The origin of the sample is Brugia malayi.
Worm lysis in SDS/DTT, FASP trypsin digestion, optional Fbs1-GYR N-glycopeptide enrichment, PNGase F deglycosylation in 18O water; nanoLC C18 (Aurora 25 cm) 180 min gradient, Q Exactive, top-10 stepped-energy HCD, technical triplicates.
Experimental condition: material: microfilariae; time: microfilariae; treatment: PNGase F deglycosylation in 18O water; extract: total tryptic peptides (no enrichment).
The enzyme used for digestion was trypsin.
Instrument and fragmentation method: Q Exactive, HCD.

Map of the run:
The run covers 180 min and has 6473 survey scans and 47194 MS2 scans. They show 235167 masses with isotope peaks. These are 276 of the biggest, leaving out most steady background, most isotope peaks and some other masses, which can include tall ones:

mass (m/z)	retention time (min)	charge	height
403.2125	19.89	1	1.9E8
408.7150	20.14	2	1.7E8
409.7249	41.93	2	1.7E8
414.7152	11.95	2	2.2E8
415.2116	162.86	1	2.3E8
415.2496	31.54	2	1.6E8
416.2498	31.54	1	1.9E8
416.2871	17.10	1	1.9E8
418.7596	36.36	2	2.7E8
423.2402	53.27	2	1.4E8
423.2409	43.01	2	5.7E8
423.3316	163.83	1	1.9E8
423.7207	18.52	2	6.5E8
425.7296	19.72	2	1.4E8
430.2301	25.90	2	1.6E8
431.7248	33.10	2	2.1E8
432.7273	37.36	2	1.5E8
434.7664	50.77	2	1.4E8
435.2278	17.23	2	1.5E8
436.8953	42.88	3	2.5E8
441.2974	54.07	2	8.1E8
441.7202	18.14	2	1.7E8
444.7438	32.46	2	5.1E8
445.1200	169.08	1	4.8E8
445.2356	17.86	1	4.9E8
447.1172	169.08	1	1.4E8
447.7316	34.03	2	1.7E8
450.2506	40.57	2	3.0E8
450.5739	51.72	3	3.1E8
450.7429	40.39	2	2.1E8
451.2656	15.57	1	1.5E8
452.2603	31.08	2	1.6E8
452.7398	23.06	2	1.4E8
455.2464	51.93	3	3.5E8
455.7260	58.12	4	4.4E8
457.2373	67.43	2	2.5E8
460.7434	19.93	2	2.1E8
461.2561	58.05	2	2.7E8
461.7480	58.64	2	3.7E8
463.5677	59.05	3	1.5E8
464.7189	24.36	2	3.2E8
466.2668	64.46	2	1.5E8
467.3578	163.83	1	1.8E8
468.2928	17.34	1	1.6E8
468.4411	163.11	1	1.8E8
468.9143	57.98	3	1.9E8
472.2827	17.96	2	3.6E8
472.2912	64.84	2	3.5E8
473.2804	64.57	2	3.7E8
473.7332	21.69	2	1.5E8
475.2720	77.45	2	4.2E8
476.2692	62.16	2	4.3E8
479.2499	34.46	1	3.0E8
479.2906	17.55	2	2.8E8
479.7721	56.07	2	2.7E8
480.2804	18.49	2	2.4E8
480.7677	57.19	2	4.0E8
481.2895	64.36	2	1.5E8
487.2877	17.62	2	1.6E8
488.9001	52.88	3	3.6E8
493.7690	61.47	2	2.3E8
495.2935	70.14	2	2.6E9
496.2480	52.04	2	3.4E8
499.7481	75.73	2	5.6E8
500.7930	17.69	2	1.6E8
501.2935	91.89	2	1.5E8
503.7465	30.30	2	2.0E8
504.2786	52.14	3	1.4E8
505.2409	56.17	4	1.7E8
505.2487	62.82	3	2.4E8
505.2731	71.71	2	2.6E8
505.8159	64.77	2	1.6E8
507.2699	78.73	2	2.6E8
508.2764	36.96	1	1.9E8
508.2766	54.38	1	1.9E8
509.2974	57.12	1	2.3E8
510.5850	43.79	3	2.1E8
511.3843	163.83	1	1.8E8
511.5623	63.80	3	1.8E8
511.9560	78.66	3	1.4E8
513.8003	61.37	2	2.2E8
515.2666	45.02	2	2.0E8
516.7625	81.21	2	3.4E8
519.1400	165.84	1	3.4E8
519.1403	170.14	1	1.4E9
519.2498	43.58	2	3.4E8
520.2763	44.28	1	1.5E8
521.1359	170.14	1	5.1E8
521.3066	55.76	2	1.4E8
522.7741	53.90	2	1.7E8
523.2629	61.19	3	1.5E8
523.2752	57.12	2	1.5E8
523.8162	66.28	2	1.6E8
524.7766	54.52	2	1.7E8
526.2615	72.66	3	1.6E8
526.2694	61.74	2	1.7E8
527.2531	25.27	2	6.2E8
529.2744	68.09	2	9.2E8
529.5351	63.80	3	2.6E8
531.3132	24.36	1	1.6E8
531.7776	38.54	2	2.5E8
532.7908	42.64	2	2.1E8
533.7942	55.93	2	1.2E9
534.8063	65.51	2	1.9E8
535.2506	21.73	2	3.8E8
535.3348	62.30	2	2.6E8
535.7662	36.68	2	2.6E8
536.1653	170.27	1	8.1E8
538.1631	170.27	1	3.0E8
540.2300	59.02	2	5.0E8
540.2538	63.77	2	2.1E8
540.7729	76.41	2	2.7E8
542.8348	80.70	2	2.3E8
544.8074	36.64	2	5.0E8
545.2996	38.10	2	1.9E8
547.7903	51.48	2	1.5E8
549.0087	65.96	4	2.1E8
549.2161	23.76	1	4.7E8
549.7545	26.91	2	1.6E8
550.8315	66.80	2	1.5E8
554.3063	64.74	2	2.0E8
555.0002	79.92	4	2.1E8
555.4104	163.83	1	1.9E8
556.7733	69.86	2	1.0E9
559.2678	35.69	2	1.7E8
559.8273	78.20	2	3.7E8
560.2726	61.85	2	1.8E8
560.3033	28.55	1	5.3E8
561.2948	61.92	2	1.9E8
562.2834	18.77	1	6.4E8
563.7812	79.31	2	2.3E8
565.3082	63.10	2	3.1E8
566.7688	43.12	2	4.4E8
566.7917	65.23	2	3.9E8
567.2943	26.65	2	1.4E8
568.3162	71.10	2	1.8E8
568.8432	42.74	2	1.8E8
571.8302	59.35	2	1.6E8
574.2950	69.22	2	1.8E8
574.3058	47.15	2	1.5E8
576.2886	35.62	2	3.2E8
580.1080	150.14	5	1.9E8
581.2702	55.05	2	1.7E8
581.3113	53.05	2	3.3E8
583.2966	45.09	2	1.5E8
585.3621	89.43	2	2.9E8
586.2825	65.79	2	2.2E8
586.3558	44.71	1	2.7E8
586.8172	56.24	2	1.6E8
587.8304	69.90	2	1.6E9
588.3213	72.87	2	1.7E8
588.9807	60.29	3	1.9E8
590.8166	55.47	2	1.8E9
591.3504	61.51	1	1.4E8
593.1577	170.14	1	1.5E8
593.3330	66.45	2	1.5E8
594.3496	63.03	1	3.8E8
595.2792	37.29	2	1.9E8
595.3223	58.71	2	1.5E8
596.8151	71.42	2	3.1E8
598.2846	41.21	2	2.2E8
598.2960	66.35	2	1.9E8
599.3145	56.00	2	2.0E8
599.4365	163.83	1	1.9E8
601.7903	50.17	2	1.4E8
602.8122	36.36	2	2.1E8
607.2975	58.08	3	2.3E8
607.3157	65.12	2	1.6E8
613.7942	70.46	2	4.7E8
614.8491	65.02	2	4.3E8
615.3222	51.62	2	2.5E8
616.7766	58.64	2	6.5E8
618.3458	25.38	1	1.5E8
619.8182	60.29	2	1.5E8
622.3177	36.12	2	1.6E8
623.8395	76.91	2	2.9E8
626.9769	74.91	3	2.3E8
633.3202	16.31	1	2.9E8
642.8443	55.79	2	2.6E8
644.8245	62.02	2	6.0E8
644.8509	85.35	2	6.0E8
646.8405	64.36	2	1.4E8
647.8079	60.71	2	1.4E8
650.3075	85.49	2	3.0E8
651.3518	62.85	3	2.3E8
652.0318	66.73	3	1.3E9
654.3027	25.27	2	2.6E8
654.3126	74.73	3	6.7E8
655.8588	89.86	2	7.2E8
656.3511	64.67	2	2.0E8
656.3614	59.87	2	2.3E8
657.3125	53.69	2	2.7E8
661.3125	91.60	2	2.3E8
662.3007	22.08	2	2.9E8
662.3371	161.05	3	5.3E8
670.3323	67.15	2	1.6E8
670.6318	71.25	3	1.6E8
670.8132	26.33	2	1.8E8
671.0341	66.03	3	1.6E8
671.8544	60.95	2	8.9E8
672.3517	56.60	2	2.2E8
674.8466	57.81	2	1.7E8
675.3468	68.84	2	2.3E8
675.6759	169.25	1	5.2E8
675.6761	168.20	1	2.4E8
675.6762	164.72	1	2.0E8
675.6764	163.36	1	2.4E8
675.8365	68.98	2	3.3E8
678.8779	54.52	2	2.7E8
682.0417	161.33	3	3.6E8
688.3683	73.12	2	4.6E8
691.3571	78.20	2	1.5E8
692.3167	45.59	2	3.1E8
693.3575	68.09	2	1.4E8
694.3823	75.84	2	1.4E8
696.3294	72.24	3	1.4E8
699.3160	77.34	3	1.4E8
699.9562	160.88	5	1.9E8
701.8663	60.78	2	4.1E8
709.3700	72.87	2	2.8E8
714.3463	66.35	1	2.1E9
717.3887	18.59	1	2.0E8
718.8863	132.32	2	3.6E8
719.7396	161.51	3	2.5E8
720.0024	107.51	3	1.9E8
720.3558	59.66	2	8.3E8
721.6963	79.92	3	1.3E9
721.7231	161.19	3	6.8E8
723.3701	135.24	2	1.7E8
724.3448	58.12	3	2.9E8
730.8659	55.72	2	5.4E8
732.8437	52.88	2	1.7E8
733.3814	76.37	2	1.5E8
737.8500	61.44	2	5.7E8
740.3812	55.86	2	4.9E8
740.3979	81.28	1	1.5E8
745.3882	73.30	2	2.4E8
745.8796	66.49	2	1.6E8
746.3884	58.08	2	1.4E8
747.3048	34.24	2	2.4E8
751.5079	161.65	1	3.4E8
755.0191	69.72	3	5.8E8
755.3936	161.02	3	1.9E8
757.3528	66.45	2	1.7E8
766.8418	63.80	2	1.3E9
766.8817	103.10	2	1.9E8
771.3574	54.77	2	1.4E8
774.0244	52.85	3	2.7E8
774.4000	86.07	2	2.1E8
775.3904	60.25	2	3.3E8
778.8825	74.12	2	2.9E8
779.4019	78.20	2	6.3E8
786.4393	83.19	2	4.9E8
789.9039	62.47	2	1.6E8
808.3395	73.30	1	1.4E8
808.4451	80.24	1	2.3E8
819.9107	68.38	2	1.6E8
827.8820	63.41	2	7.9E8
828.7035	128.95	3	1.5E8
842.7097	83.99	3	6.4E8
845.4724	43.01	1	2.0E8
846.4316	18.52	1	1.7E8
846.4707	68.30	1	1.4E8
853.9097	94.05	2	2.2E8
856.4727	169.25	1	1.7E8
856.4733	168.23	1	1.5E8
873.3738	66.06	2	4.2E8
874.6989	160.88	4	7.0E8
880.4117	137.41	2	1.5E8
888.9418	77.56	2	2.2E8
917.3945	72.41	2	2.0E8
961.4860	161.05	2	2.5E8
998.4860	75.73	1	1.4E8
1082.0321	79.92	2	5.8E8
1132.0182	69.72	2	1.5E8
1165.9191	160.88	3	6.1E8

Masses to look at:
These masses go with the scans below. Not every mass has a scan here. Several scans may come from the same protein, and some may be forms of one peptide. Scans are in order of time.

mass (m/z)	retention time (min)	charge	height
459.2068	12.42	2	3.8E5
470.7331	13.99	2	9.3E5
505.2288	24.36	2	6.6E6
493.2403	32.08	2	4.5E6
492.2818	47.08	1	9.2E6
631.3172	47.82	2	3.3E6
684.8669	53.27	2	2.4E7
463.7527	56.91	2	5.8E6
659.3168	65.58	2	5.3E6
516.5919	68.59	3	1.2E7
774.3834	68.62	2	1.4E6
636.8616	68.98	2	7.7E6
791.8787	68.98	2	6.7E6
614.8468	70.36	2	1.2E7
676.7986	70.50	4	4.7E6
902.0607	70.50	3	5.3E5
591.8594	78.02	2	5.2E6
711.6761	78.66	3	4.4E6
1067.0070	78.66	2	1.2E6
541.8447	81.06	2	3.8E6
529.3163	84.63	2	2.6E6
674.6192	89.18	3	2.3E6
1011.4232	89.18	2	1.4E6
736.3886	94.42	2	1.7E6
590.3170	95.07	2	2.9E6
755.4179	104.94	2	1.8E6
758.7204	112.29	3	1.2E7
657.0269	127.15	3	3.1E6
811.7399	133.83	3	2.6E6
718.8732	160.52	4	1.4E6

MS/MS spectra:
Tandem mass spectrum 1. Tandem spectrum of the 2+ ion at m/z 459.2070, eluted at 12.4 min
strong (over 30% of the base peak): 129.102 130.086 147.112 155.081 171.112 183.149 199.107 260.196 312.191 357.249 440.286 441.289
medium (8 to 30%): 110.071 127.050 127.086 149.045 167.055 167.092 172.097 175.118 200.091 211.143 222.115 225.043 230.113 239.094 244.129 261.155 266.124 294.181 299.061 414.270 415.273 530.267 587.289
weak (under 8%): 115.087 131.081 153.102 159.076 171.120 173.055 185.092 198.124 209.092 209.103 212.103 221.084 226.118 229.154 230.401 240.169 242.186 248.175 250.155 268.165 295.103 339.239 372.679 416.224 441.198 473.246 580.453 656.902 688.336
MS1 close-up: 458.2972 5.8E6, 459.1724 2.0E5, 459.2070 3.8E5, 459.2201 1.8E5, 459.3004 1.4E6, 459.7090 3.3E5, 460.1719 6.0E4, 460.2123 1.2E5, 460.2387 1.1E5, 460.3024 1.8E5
Peak assignments: 173.055 (b2); 175.118 (y1); 416.224 (y4); 473.246 (y5); 530.267 (y6); 587.289 (y7); 688.336 (y8)
Match: GDGTGGGPSGR (probable)
Protein: small monomeric GTPase (bma-rab-5.2, A0A0H5BRY3)

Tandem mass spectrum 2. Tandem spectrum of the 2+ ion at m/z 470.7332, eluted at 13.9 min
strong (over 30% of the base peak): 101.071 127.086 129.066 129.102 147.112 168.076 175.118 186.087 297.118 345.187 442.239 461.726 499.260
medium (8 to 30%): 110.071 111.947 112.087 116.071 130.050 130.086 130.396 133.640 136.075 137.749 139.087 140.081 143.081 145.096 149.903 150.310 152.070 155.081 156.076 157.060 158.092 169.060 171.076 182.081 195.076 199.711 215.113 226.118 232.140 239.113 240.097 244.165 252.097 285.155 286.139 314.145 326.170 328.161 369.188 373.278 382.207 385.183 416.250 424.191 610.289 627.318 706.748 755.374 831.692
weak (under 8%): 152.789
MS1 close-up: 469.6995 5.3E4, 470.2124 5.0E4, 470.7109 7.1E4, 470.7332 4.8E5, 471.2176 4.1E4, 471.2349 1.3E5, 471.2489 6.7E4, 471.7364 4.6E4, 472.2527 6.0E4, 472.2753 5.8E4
Peak assignments: no ion series assigned
Match: unidentified

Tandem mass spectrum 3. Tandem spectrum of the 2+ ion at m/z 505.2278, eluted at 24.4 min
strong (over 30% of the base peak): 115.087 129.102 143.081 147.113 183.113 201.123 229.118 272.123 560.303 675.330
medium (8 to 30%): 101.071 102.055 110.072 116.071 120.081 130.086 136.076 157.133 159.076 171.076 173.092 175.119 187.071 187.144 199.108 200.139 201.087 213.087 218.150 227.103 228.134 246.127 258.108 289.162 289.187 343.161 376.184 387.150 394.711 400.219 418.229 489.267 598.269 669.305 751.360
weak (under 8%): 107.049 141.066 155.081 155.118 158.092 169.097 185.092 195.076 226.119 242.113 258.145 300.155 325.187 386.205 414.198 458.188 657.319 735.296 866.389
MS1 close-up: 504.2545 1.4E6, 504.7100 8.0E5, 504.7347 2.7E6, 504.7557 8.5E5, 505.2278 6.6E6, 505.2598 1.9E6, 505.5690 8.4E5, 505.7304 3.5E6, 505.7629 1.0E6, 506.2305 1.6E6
Peak assignments: no ion series assigned
Match: no peptide assigned

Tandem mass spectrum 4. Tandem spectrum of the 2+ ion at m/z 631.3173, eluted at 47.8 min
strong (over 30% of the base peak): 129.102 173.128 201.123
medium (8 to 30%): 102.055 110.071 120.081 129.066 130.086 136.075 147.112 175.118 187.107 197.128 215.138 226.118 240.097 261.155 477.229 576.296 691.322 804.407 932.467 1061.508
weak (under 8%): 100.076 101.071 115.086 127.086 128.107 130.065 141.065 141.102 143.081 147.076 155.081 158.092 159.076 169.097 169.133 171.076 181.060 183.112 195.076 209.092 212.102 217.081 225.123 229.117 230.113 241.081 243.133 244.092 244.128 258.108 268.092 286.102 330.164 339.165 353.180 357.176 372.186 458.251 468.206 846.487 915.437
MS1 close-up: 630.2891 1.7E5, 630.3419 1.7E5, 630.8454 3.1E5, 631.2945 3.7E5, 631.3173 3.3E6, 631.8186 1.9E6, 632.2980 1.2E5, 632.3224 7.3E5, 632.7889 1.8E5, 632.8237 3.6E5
Peak assignments: 101.071 (imm(Q)); 102.055 (imm(E)); 129.102 (y1-H2O); 130.086 (y1-NH3); 147.112 (y1); 169.097 (int. VS-H2O); 173.128 (a2); 183.112 (b2-H2O); 187.107 (int. VS); 201.123 (b2); 215.138 (int. LE-CO); 217.081 (int. SE); 225.123 (int. LE-H2O); 229.117 (int. LD); 230.113 (int. EQ-CO); 240.097 (int. EQ-H2O); 243.133 (int. LE); 244.092 (int. EN); 244.128 (y2-NH3); 258.108 (int. EQ); 261.155 (y2); 330.164 (b3); 357.176 (int. QLD); 372.186 (y3-H2O); 477.229 (y4); 576.296 (y5); 691.322 (y6); 804.407 (y7); 915.437 (y8-NH3); 932.467 (y8); 1061.508 (y9)
Match: SLEQLDVSENK (secure)
Protein: PDZ domain-containing protein (A0A8L7T339)

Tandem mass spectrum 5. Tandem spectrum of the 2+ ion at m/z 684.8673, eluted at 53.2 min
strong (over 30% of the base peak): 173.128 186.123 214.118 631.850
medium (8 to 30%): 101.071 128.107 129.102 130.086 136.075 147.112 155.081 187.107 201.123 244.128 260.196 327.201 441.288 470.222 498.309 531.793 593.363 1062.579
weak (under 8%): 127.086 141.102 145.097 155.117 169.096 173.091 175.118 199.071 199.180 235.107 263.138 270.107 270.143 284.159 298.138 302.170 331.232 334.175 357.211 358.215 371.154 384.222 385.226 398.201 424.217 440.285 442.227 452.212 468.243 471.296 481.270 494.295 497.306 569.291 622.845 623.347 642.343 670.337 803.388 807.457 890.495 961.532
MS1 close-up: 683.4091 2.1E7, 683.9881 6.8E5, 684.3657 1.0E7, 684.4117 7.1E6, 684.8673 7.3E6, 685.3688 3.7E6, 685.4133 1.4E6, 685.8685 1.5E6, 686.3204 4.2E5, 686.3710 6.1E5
Peak assignments: no ion series assigned
Match: not identified

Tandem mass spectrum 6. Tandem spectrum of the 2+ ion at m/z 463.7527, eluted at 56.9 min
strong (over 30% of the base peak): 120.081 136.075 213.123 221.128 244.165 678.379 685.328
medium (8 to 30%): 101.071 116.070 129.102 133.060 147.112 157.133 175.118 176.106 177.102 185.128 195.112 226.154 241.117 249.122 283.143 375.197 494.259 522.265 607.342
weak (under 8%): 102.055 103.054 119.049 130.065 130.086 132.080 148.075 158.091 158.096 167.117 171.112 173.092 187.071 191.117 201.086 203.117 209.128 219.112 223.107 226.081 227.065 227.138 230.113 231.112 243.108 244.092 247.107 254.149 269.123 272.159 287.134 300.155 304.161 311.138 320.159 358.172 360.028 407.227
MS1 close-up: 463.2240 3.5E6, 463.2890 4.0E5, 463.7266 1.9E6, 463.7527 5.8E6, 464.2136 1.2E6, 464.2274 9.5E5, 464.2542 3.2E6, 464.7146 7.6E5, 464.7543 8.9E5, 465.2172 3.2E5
Peak assignments: 120.081 (imm(F)); 129.102 (y1-H2O); 130.086 (y1-NH3); 136.075 (imm(Y)); 147.112 (y1); 157.133 (int. AI-CO); 185.128 (int. AI); 191.117 (int. FA-CO); 219.112 (int. FA); 221.128 (a2); 226.154 (y2-H2O); 227.138 (y2-NH3); 231.112 (b2-H2O); 244.165 (y2); 249.122 (b2); 254.149 (int. AIS-H2O); 272.159 (int. AIS); 320.159 (b3); 407.227 (y3); 494.259 (y4); 607.342 (y5); 678.379 (y6)
Match: TFAISYPK (secure)
Protein: BMA-TTR-48 (bma-ttr-47, A0A0H5SPU8)

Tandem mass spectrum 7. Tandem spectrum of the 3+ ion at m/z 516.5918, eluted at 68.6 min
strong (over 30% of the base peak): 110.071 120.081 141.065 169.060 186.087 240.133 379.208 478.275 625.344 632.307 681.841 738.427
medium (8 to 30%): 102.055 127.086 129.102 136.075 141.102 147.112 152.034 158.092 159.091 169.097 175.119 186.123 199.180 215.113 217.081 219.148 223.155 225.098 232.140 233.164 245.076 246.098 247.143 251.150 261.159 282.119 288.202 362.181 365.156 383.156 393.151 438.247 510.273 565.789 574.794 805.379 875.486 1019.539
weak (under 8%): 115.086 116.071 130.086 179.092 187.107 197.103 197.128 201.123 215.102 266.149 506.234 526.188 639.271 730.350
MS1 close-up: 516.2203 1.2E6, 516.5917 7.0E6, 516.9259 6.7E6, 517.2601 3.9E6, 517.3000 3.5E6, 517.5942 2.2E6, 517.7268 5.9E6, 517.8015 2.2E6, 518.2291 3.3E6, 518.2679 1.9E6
Peak assignments: 102.055 (imm(E)); 110.071 (imm(H)); 120.081 (imm(F)); 158.092 (a2); 169.060 (b2-NH3); 175.119 (y1); 186.087 (b2); 187.107 (int. VD-CO); 197.103 (int. SH-CO); 215.102 (int. VD); 215.113 (y2-NH3); 217.081 (int. DE-CO); 219.148 (int. FV-CO); 223.155 (int. HL-CO); 225.098 (int. SH); 232.140 (y2); 233.164 (int. LF-CO); 245.076 (int. DE); 247.143 (int. FV); 251.150 (int. HL); 261.159 (int. LF); 282.119 (int. GSH); 362.181 (y3-NH3); 379.208 (y3); 383.156 (b4-NH3); 438.247 (y7^2); 478.275 (y4); 510.273 (y9^2); 565.789 (y10-H2O^2); 574.794 (y10^2); 625.344 (y5); 632.307 (y11^2); 681.841 (y12^2); 730.350 (y13-NH3^2); 738.427 (y6); 875.486 (y7); 1019.539 (y9)
Match: ANVDEGSHLFVFGR (secure)
Protein: Bm9217 (Bm9217, A0A0K0JYI1)

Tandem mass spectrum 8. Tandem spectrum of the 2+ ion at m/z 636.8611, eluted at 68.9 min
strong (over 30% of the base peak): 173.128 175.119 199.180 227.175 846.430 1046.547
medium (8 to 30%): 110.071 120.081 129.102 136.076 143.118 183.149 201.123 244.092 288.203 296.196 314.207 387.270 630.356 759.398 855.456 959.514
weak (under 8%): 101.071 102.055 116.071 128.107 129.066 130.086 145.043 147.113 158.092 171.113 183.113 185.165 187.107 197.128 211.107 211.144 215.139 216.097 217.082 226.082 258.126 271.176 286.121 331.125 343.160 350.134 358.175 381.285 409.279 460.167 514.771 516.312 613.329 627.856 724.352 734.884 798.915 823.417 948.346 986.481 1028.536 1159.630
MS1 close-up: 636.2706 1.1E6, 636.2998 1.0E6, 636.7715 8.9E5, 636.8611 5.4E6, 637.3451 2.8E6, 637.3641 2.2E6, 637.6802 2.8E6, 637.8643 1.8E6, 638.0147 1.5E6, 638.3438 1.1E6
Peak assignments: 102.055 (imm(E)); 158.092 (y1-NH3); 173.128 (int. LS-CO); 175.119 (y1); 183.113 (int. LS-H2O); 199.180 (a2); 201.123 (int. LS); 216.097 (int. EN-CO); 217.082 (int. SE); 226.082 (int. EN-H2O); 227.175 (b2); 244.092 (int. EN); 271.176 (y2-NH3); 288.203 (y2); 296.196 (b3-H2O); 314.207 (b3); 331.125 (int. SEN); 343.160 (int. NEV); 387.270 (y3); 409.279 (b4-H2O); 460.167 (int. SENE); 514.771 (y9-H2O^2); 516.312 (y4); 613.329 (y5-NH3); 627.856 (p-H2O^2); 630.356 (y5); 759.398 (y6); 846.430 (y7); 959.514 (y8); 1028.536 (y9-H2O); 1046.547 (y9); 1159.630 (y10)
Match: ILSLSENEVIR (secure)
Protein: PDZ domain-containing protein (A0A8L7T339)

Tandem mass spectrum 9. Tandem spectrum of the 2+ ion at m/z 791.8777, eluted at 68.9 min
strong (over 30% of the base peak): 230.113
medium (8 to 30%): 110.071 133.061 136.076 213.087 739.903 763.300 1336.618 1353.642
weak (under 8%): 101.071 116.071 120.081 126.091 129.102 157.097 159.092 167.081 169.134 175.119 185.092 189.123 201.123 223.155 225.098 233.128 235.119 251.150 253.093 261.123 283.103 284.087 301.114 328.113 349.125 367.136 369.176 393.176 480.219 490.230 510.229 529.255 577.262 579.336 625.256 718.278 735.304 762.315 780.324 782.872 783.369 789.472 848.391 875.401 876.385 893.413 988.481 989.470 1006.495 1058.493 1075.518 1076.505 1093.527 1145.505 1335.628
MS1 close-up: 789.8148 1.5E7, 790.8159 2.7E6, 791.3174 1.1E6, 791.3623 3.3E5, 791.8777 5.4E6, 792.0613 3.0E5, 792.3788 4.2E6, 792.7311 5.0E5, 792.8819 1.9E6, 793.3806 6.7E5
Peak assignments: no ion series assigned
Match: no reliable match

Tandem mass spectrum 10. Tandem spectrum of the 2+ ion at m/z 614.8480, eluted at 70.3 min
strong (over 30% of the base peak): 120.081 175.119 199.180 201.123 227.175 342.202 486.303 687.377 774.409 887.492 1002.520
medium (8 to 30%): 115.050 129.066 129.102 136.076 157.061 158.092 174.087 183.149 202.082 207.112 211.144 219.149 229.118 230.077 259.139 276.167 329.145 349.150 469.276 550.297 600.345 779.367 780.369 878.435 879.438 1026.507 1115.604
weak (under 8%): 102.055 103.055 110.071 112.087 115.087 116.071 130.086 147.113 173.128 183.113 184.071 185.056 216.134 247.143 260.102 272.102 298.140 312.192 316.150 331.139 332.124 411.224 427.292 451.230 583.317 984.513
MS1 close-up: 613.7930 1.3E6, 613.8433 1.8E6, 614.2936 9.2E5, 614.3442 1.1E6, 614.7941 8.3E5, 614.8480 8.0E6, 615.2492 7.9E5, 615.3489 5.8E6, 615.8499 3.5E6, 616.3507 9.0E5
Peak assignments: 112.087 (imm(R-NH3)); 158.092 (y1-NH3); 173.128 (int. LS-CO); 174.087 (int. SN-CO); 175.119 (y1); 183.113 (int. LS-H2O); 183.149 (int. PI-CO); 184.071 (int. SN-H2O); 199.180 (a2); 201.123 (int. LS); 202.082 (int. SN); 211.144 (int. PI); 227.175 (b2); 229.118 (int. LD); 259.139 (y2-NH3); 276.167 (y2); 298.140 (int. DLS-H2O); 312.192 (int. PIT); 316.150 (int. DLS); 342.202 (b3); 469.276 (y4-NH3); 486.303 (y4); 583.317 (y5-NH3); 600.345 (y5); 687.377 (y6); 774.409 (y7); 887.492 (y8); 984.513 (y9-H2O); 1002.520 (y9); 1115.604 (y10)
Match: ILDLSSNPITR (secure)
Protein: PDZ domain-containing protein (A0A8L7T339)

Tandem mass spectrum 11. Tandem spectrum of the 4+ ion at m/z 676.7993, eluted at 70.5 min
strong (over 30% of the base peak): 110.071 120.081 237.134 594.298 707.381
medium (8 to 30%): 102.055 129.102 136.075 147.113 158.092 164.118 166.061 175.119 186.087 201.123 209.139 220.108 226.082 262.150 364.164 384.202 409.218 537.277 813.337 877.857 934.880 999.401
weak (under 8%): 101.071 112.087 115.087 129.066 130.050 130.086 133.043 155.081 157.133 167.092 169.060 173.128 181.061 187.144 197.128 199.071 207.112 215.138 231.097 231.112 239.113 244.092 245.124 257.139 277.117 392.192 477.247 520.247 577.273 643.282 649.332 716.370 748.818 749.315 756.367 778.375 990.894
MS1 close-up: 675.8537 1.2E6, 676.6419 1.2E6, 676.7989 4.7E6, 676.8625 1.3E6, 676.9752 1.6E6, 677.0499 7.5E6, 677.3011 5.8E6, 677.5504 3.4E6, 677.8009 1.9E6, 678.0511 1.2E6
Peak assignments: 101.071 (imm(Q)); 102.055 (imm(E)); 110.071 (imm(H)); 112.087 (imm(R-NH3)); 120.081 (imm(F)); 158.092 (y1-NH3); 175.119 (y1); 186.087 (int. GQ); 209.139 (a2); 226.082 (int. EN-H2O); 231.097 (int. ET); 237.134 (b2); 239.113 (int. TH); 244.092 (int. EN); 245.124 (y2-NH3); 262.150 (y2); 384.202 (b3); 392.192 (y3-NH3); 409.218 (y3); 520.247 (y4-NH3); 537.277 (y4); 577.273 (y5-NH3); 594.298 (y5); 643.282 (b6); 707.381 (y6); 748.818 (b13^2); 749.315 (b13^2 M+1); 756.367 (b7); 813.337 (b14^2); 877.857 (b15^2); 934.880 (b16^2); 990.894 (b17-NH3^2); 999.401 (b17^2)
Match: VHFGSDLEETHEDEENELGQFSR (secure)
Protein: PDZ domain-containing protein (A0A8L7T339)

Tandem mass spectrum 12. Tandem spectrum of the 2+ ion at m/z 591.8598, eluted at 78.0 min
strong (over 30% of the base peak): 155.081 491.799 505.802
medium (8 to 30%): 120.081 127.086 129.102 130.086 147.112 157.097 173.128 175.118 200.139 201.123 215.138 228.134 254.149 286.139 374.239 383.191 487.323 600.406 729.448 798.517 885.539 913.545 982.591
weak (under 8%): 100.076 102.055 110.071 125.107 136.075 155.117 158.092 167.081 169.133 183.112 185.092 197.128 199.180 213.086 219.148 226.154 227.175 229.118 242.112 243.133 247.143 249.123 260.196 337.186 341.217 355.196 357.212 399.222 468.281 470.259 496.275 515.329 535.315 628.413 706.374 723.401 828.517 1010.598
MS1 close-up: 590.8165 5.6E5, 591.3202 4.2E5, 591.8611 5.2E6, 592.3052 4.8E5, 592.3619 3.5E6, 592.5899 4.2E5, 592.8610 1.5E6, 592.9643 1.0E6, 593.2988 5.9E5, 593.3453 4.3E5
Peak assignments: 102.055 (imm(E)); 127.086 (int. PG-CO); 129.102 (y1-H2O); 130.086 (y1-NH3); 147.112 (y1); 155.081 (int. PG); 157.097 (int. GV); 167.081 (int. SP-H2O); 173.128 (a2); 183.112 (b2-H2O); 185.092 (int. SP); 199.180 (int. IL-CO); 200.139 (int. LN-CO); 201.123 (b2); 215.138 (int. EI-CO); 227.175 (int. IL); 228.134 (int. LN); 229.118 (int. VE); 242.112 (int. SPG); 243.133 (int. EI); 254.149 (int. PGV); 260.196 (y2); 286.139 (int. GVE); 337.186 (b4-H2O); 341.217 (int. ILN); 355.196 (b4); 357.212 (y3-NH3); 374.239 (y3); 383.191 (int. PGVE); 399.222 (int. GVEI); 470.259 (int. EILN); 487.323 (y4); 491.799 (y9^2); 496.275 (int. PGVEI); 535.315 (y10^2); 600.406 (y5); 729.448 (y6); 828.517 (y7); 885.539 (y8); 982.591 (y9)
Match: LSPGVEILNIK (secure)
Protein: PDZ domain-containing protein (A0A8L7T339)

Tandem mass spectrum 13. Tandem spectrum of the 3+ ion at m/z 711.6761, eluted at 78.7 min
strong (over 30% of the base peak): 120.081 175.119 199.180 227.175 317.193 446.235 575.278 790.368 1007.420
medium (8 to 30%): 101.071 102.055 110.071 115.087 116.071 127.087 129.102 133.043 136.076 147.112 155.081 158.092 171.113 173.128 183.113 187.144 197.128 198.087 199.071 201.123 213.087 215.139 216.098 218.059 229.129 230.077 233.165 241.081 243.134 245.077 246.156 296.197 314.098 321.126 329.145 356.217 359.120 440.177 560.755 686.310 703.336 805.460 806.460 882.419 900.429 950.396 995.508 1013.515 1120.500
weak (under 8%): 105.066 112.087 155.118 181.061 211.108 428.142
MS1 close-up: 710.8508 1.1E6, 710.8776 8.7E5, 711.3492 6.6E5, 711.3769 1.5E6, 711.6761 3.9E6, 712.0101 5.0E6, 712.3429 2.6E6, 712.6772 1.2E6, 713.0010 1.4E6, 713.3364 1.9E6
Peak assignments: 101.071 (imm(Q)); 102.055 (imm(E)); 112.087 (imm(R-NH3)); 133.043 (imm(C(cam))); 158.092 (y1-NH3); 171.113 (int. LG); 173.128 (int. SL-CO); 175.119 (y1); 183.113 (int. SL-H2O); 198.087 (int. SQ-H2O); 199.180 (a2); 201.123 (int. SL); 215.139 (int. LE-CO); 216.098 (int. SQ); 218.059 (int. GC(cam)); 227.175 (b2); 229.129 (y2-NH3); 230.077 (int. ND); 243.134 (int. LE); 245.077 (int. DE); 246.156 (y2); 317.193 (y3); 329.145 (int. VND); 356.217 (b3); 359.120 (int. NDE); 446.235 (y4); 560.755 (y10^2); 575.278 (y5); 686.310 (y6-NH3); 703.336 (y6); 790.368 (y7); 882.419 (b8-H2O); 900.429 (b8); 950.396 (y8); 995.508 (b9-H2O); 1007.420 (y9); 1013.515 (b9); 1120.500 (y10)
Match: ILEVNDESLLGC(cam)SQEEAAR (secure)
Protein: PDZ domain-containing protein (A0A8L7T339)

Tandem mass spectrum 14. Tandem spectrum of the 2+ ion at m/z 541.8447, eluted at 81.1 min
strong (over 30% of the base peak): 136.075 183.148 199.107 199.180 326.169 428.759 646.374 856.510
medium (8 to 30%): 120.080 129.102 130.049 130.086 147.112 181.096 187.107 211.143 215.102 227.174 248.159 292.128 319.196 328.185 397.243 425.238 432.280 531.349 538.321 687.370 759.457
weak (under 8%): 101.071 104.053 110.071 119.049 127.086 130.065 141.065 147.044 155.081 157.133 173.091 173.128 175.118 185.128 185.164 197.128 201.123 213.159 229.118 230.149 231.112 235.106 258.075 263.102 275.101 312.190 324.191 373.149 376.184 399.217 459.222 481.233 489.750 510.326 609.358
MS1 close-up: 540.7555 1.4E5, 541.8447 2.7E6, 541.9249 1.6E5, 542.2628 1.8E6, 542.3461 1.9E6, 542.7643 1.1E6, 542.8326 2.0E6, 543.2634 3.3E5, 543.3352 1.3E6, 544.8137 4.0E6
Peak assignments: 129.102 (y1-H2O); 130.086 (y1-NH3); 147.112 (y1); 199.180 (a2); 227.174 (b2); 230.149 (y2-H2O); 248.159 (y2); 319.196 (y3); 326.169 (int. PID); 328.185 (int. IDV); 425.238 (int. PIDV); 428.759 (y8^2); 432.280 (y4); 531.349 (y5); 538.321 (int. PIDVL); 609.358 (int. PIDVLA); 646.374 (y6); 759.457 (y7); 856.510 (y8)
Match: IIPIDVLATK (secure)
Protein: proline--tRNA ligase (Bma-pars-1.2, A0A1P6BIZ2)

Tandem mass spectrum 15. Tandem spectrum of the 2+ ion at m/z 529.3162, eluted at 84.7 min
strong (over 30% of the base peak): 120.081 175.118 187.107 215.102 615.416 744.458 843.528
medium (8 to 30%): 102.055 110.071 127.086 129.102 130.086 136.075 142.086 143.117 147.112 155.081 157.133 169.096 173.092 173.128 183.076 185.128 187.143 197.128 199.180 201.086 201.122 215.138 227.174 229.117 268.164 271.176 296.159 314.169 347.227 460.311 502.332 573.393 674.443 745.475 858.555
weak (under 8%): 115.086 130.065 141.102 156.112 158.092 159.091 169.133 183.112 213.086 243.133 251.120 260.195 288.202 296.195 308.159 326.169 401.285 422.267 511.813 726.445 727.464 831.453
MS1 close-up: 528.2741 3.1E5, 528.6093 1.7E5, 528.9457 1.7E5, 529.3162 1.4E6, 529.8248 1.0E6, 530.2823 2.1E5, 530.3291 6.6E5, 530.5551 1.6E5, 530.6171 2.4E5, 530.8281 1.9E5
Peak assignments: 102.055 (imm(E)); 158.092 (y1-NH3); 175.118 (y1); 187.107 (a2); 215.102 (b2); 271.176 (y2-NH3); 288.202 (y2); 296.159 (b3-H2O); 314.169 (b3); 401.285 (y3); 422.267 (y7^2); 502.332 (y4); 615.416 (y5); 726.445 (y6-H2O); 744.458 (y6); 843.528 (y7)
Match: DVVELTILR (secure)
Protein: PDZ domain-containing protein (A0A8L7T339)

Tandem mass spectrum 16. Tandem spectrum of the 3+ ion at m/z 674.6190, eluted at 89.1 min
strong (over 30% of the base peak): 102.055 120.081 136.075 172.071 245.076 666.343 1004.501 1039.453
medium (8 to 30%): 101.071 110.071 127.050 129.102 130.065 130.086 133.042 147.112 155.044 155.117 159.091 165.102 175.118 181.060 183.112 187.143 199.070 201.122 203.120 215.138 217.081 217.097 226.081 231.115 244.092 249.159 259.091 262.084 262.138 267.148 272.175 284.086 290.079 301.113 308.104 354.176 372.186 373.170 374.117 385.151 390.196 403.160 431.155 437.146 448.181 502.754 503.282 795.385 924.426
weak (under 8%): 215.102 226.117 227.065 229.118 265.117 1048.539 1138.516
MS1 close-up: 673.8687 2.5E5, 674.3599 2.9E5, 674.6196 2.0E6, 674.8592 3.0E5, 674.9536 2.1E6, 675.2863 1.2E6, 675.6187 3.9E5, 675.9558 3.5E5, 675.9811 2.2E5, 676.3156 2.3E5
Peak assignments: 101.071 (imm(Q)); 102.055 (imm(E)); 120.081 (imm(F)); 129.102 (y1-H2O); 130.086 (y1-NH3); 133.042 (imm(C(cam))); 136.075 (imm(Y)); 147.112 (y1); 155.044 (b2-NH3); 172.071 (b2); 201.122 (int. EV-CO); 215.102 (int. VD); 217.081 (int. DE-CO); 226.081 (int. NE-H2O); 227.065 (int. DE-H2O); 229.118 (int. EV); 244.092 (int. NE); 245.076 (int. DE); 259.091 (int. EE); 262.084 (int. C(cam)E-CO); 262.138 (y2); 284.086 (b3-NH3); 290.079 (int. C(cam)E); 301.113 (b3); 308.104 (int. FC(cam)); 372.186 (y3-H2O); 373.170 (y3-NH3); 374.117 (int. DEE); 390.196 (y3); 431.155 (b4-NH3); 437.146 (int. FC(cam)E); 448.181 (b4); 503.282 (y4); 666.343 (y5); 795.385 (y6); 924.426 (y7); 1039.453 (y8); 1138.516 (y9)
Match: GNEFFC(cam)EVDEEYIQDK (secure)
Protein: Casein kinase II subunit beta (Bm1_48865, A8QBV5)

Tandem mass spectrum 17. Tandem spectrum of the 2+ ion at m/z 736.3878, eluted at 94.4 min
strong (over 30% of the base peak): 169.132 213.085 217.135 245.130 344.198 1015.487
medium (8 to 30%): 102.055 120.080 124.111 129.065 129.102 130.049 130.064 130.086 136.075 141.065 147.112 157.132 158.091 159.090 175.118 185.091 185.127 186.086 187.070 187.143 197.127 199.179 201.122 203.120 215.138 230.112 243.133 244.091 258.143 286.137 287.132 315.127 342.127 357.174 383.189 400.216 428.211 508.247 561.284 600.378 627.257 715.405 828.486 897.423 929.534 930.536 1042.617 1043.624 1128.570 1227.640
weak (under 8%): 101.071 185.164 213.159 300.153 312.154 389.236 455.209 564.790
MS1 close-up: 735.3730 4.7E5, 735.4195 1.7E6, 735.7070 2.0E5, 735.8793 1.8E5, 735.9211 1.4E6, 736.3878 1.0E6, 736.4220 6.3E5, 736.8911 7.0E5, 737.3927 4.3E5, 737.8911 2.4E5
Peak assignments: 102.055 (imm(E)); 129.102 (y1-H2O); 130.086 (y1-NH3); 147.112 (y1); 217.135 (a2); 245.130 (b2); 258.143 (y2-H2O); 286.137 (int. IGD); 300.153 (int. EIG); 342.127 (int. PDE); 344.198 (b3); 389.236 (y3); 455.209 (int. LPDE); 508.247 (y9^2); 561.284 (y5); 564.790 (y10^2); 627.257 (int. PDEIGD); 1015.487 (y9); 1128.570 (y10); 1227.640 (y11)
Match: LMVLPDEIGDLEK (secure)
Protein: PDZ domain-containing protein (A0A8L7T339)
Apparently also in the isolation window: AGGEIITLDQLALR (2+), giving 129.065 (b2); 175.118 (y1); 186.086 (b3); 315.127 (b4); 428.211 (b5); 600.378 (y5); 715.405 (y6); 828.486 (y7); 929.534 (y8); 1042.617 (y9)

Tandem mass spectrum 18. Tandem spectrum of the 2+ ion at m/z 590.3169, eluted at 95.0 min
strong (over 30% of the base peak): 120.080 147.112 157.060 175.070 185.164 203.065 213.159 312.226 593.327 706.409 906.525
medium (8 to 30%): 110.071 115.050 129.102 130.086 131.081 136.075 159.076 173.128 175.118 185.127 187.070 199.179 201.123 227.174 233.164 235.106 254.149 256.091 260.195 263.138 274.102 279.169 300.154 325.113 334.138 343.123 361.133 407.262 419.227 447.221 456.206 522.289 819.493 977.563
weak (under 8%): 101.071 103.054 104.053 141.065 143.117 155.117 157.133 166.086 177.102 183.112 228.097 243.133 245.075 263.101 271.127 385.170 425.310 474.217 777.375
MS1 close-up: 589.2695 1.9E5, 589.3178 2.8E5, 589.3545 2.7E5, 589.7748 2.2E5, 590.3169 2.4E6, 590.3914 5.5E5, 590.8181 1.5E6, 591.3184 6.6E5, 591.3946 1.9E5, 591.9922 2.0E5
Peak assignments: 120.080 (imm(F)); 129.102 (y1-H2O); 130.086 (y1-NH3); 131.081 (int. AS-CO); 141.065 (int. AS-H2O); 147.112 (y1); 157.133 (int. IA-CO); 159.076 (int. AS); 173.128 (int. SL-CO); 175.070 (a2); 183.112 (int. SL-H2O); 185.127 (int. IA); 187.070 (int. DA); 199.179 (int. LI-CO); 201.123 (int. SL); 203.065 (b2); 227.174 (int. LI); 235.106 (int. DF-CO); 256.091 (b3-H2O); 260.195 (y2); 263.101 (int. DF); 274.102 (b3); 300.154 (int. IAD); 334.138 (int. ADF); 343.123 (b4-H2O); 361.133 (b4); 407.262 (y3); 447.221 (int. IADF); 456.206 (b5-H2O); 474.217 (b5); 522.289 (y4); 593.327 (y5); 706.409 (y6); 819.493 (y7); 906.525 (y8); 977.563 (y9)
Match: SDASLIADFIK (secure)
Protein: Bm2101 (Bm2101, A0A0H5SBL6)

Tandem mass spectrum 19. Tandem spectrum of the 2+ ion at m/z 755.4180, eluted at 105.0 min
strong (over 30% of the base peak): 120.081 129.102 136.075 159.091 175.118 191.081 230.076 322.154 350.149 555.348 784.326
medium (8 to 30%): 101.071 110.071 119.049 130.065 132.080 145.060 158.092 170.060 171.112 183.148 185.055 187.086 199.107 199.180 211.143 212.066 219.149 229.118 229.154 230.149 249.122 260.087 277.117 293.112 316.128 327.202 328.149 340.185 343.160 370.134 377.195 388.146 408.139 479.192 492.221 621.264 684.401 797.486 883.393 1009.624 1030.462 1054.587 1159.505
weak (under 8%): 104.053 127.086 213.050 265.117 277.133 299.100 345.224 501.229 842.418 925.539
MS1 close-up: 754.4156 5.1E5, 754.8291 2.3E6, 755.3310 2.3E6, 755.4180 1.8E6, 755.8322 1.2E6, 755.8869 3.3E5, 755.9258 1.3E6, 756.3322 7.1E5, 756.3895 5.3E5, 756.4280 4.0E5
Peak assignments: 101.071 (imm(Q)); 158.092 (y1-NH3); 175.118 (y1); 212.066 (b2-H2O); 213.050 (b2-NH3); 230.076 (b2); 343.160 (b3); 345.224 (y3); 684.401 (y6); 797.486 (y7); 925.539 (y8); 1054.587 (y9)
Match: DNLIEQLPLEIGR (secure)
Protein: PDZ domain-containing protein (A0A8L7T339)
Apparently also in the isolation window: YWEFVYEDAMR (2+), giving 350.149 (b2); 377.195 (y3); 479.192 (b3); 492.221 (y4); 621.264 (y5); 784.326 (y6); 883.393 (y7); 1030.462 (y8); 1159.505 (y9)

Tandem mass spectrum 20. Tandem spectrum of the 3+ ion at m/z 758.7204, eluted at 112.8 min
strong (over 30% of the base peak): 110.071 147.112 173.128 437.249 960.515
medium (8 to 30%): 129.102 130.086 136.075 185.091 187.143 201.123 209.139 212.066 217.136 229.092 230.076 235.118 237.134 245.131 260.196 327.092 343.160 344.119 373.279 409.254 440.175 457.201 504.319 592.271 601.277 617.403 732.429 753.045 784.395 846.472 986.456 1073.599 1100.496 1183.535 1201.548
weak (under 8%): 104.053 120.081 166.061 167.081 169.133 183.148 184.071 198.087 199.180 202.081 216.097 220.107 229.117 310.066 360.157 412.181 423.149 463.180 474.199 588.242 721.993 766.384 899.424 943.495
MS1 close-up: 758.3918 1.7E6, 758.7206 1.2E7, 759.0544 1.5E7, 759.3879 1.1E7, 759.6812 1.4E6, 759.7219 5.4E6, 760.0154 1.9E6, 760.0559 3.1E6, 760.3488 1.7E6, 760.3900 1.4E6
Peak assignments: no ion series assigned
Match: none found

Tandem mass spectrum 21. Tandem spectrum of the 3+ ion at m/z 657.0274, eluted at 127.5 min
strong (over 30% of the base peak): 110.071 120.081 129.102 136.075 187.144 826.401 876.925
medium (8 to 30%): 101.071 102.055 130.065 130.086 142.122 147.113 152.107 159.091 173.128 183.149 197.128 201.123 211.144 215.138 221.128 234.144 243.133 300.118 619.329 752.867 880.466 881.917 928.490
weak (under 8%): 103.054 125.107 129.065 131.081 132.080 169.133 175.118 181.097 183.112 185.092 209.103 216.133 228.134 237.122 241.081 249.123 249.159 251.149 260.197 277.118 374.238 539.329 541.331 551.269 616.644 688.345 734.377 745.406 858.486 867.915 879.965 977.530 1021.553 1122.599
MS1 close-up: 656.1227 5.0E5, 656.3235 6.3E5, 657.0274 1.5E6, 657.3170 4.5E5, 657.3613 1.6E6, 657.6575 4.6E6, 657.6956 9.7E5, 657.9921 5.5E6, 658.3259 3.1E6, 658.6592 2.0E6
Peak assignments: 102.055 (imm(E)); 110.071 (imm(H)); 129.102 (y1-H2O); 130.086 (y1-NH3); 136.075 (imm(Y)); 147.113 (y1); 183.149 (a2); 211.144 (b2); 260.197 (y2); 300.118 (int. PSD); 374.238 (y3); 619.329 (y16^3); 734.377 (b7); 745.406 (y6); 858.486 (y7); 879.965 (y15^2); 880.466 (y15^2 M+1); 928.490 (y16^2); 1021.553 (y8); 1122.599 (y9)
Match: LPSDIAHLTYLEELNLK (secure)
Protein: PDZ domain-containing protein (A0A8L7T339)

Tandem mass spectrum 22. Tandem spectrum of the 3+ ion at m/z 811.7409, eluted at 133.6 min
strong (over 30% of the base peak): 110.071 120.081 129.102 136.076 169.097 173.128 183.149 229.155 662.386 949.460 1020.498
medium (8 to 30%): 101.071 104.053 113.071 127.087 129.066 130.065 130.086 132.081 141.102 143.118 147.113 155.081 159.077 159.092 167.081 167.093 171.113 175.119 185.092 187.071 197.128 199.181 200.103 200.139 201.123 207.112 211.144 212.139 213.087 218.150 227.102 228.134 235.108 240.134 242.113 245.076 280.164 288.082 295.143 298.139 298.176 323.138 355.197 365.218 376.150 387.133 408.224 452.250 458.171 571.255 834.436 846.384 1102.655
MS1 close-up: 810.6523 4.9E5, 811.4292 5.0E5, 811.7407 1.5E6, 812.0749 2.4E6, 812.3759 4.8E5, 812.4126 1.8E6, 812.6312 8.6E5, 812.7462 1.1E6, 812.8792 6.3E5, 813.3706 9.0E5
Peak assignments: 101.071 (a2); 104.053 (imm(M)); 120.081 (imm(F)); 129.066 (b2); 129.102 (y1-H2O); 130.086 (y1-NH3); 147.113 (y1); 159.092 (imm(W)); 200.103 (b3); 200.139 (y2-H2O); 201.123 (y2-NH3); 218.150 (y2); 240.134 (int. AAP); 280.164 (int. PLS-H2O); 288.082 (int. N(deam)GD); 298.176 (int. PLS); 365.218 (y3); 452.250 (y4); 662.386 (y6); 834.436 (y8); 949.460 (y9); 1020.498 (y10)
Match: GAAPLSTAWLGMGSLAN(deam)GDPISFAK (probable)
Protein: Sigma non-opioid intracellular receptor 1 (Bm6239, A0A0I9R306)

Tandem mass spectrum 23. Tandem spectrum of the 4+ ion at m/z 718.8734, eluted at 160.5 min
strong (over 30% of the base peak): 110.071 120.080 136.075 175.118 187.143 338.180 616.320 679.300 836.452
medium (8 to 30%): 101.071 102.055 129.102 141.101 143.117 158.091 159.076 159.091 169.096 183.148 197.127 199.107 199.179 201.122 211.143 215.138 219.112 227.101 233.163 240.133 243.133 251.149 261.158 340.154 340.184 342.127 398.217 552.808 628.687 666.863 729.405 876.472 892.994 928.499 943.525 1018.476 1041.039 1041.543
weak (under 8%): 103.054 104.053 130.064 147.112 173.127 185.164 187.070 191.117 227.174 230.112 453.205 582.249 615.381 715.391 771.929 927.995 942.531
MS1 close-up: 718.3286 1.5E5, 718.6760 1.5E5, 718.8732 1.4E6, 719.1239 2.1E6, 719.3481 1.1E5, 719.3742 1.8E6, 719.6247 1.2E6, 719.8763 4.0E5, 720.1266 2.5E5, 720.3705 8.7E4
Peak assignments: 101.071 (imm(Q)); 102.055 (imm(E)); 110.071 (imm(H)); 120.080 (imm(F)); 136.075 (imm(Y)); 158.091 (y1-NH3); 175.118 (y1); 183.148 (int. LP-CO); 187.143 (a2); 191.117 (int. FA-CO); 197.127 (b2-H2O); 199.107 (int. PE-CO); 211.143 (int. LP); 215.138 (b2); 219.112 (int. FA); 227.101 (int. PE); 233.163 (int. IF-CO); 243.133 (int. EI); 251.149 (int. LH); 261.158 (int. IF); 338.180 (y2); 340.154 (y5^2); 340.184 (int. LPE); 342.127 (int. PED); 398.217 (int. FLH); 453.205 (y3); 582.249 (y4); 679.300 (y5); 927.995 (b16^2); 928.499 (b16^2 M+1); 1018.476 (y8); 1041.039 (b18^2); 1041.543 (b18^2 M+1)
Match: TIFAESFLHFIHLQGLPEIPEDYR (probable)
Protein: Glucosamine 6-phosphate N-acetyltransferase (Bm1_31990, A0A0J9Y2Z3)

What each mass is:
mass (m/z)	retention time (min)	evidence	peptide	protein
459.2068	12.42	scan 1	GDGTGGGPSGR	bma-rab-5.2
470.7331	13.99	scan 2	no label	-
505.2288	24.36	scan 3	no label	-
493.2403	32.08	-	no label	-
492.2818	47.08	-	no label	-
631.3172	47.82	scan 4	SLEQLDVSENK	PDZ domain-containing protein (A0A8L7T339)
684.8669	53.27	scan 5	no label	-
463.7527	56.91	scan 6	TFAISYPK	bma-ttr-47
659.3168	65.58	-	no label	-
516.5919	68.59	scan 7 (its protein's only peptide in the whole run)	ANVDEGSHLFVFGR	Bm9217 (A0A0K0JYI1) (rests on one peptide)
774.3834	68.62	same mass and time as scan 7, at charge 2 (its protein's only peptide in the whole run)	ANVDEGSHLFVFGR	Bm9217 (A0A0K0JYI1) (rests on one peptide)
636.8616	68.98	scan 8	ILSLSENEVIR	PDZ domain-containing protein (A0A8L7T339)
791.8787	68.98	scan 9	no label	-
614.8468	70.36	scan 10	ILDLSSNPITR	PDZ domain-containing protein (A0A8L7T339)
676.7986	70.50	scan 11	VHFGSDLEETHEDEENELGQFSR	PDZ domain-containing protein (A0A8L7T339)
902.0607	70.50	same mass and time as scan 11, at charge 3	VHFGSDLEETHEDEENELGQFSR	PDZ domain-containing protein (A0A8L7T339)
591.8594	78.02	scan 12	LSPGVEILNIK	PDZ domain-containing protein (A0A8L7T339)
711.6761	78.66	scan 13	ILEVNDESLLGC(cam)SQEEAAR	PDZ domain-containing protein (A0A8L7T339)
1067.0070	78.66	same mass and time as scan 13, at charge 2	ILEVNDESLLGC(cam)SQEEAAR	PDZ domain-containing protein (A0A8L7T339)
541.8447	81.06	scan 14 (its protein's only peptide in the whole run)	IIPIDVLATK	Bma-pars-1.2 (rests on one peptide)
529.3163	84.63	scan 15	DVVELTILR	PDZ domain-containing protein (A0A8L7T339)
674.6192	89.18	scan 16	GNEFFC(cam)EVDEEYIQDK	Casein kinase II subunit beta (A8QBV5)
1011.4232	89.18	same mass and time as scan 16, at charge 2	GNEFFC(cam)EVDEEYIQDK	Casein kinase II subunit beta (A8QBV5)
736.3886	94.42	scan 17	LMVLPDEIGDLEK	PDZ domain-containing protein (A0A8L7T339)
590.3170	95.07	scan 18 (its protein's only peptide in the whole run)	SDASLIADFIK	Bm2101 (A0A0H5SBL6) (rests on one peptide)
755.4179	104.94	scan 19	DNLIEQLPLEIGR	PDZ domain-containing protein (A0A8L7T339)
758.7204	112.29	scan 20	no label	-
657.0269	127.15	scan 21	LPSDIAHLTYLEELNLK	PDZ domain-containing protein (A0A8L7T339)
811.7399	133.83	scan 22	GAAPLSTAWLGMGSLAN(deam)GDPISFAK	Sigma non-opioid intracellular receptor 1 (A0A0I9R306)
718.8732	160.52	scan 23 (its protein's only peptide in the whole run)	TIFAESFLHFIHLQGLPEIPEDYR	Glucosamine 6-phosphate N-acetyltransferase (A0A0J9Y2Z3) (rests on one peptide)

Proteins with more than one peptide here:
- Scans 4, 8, 10, 11, 12, 13, 15, 17, 19 and 21: 10 peptides of PDZ domain-containing protein (A0A8L7T339). These scans cover residues 64-91, 110-120, 222-245, 345-357, 441-463, 562-572, 648-656 and 978-996 of its 1435 residues.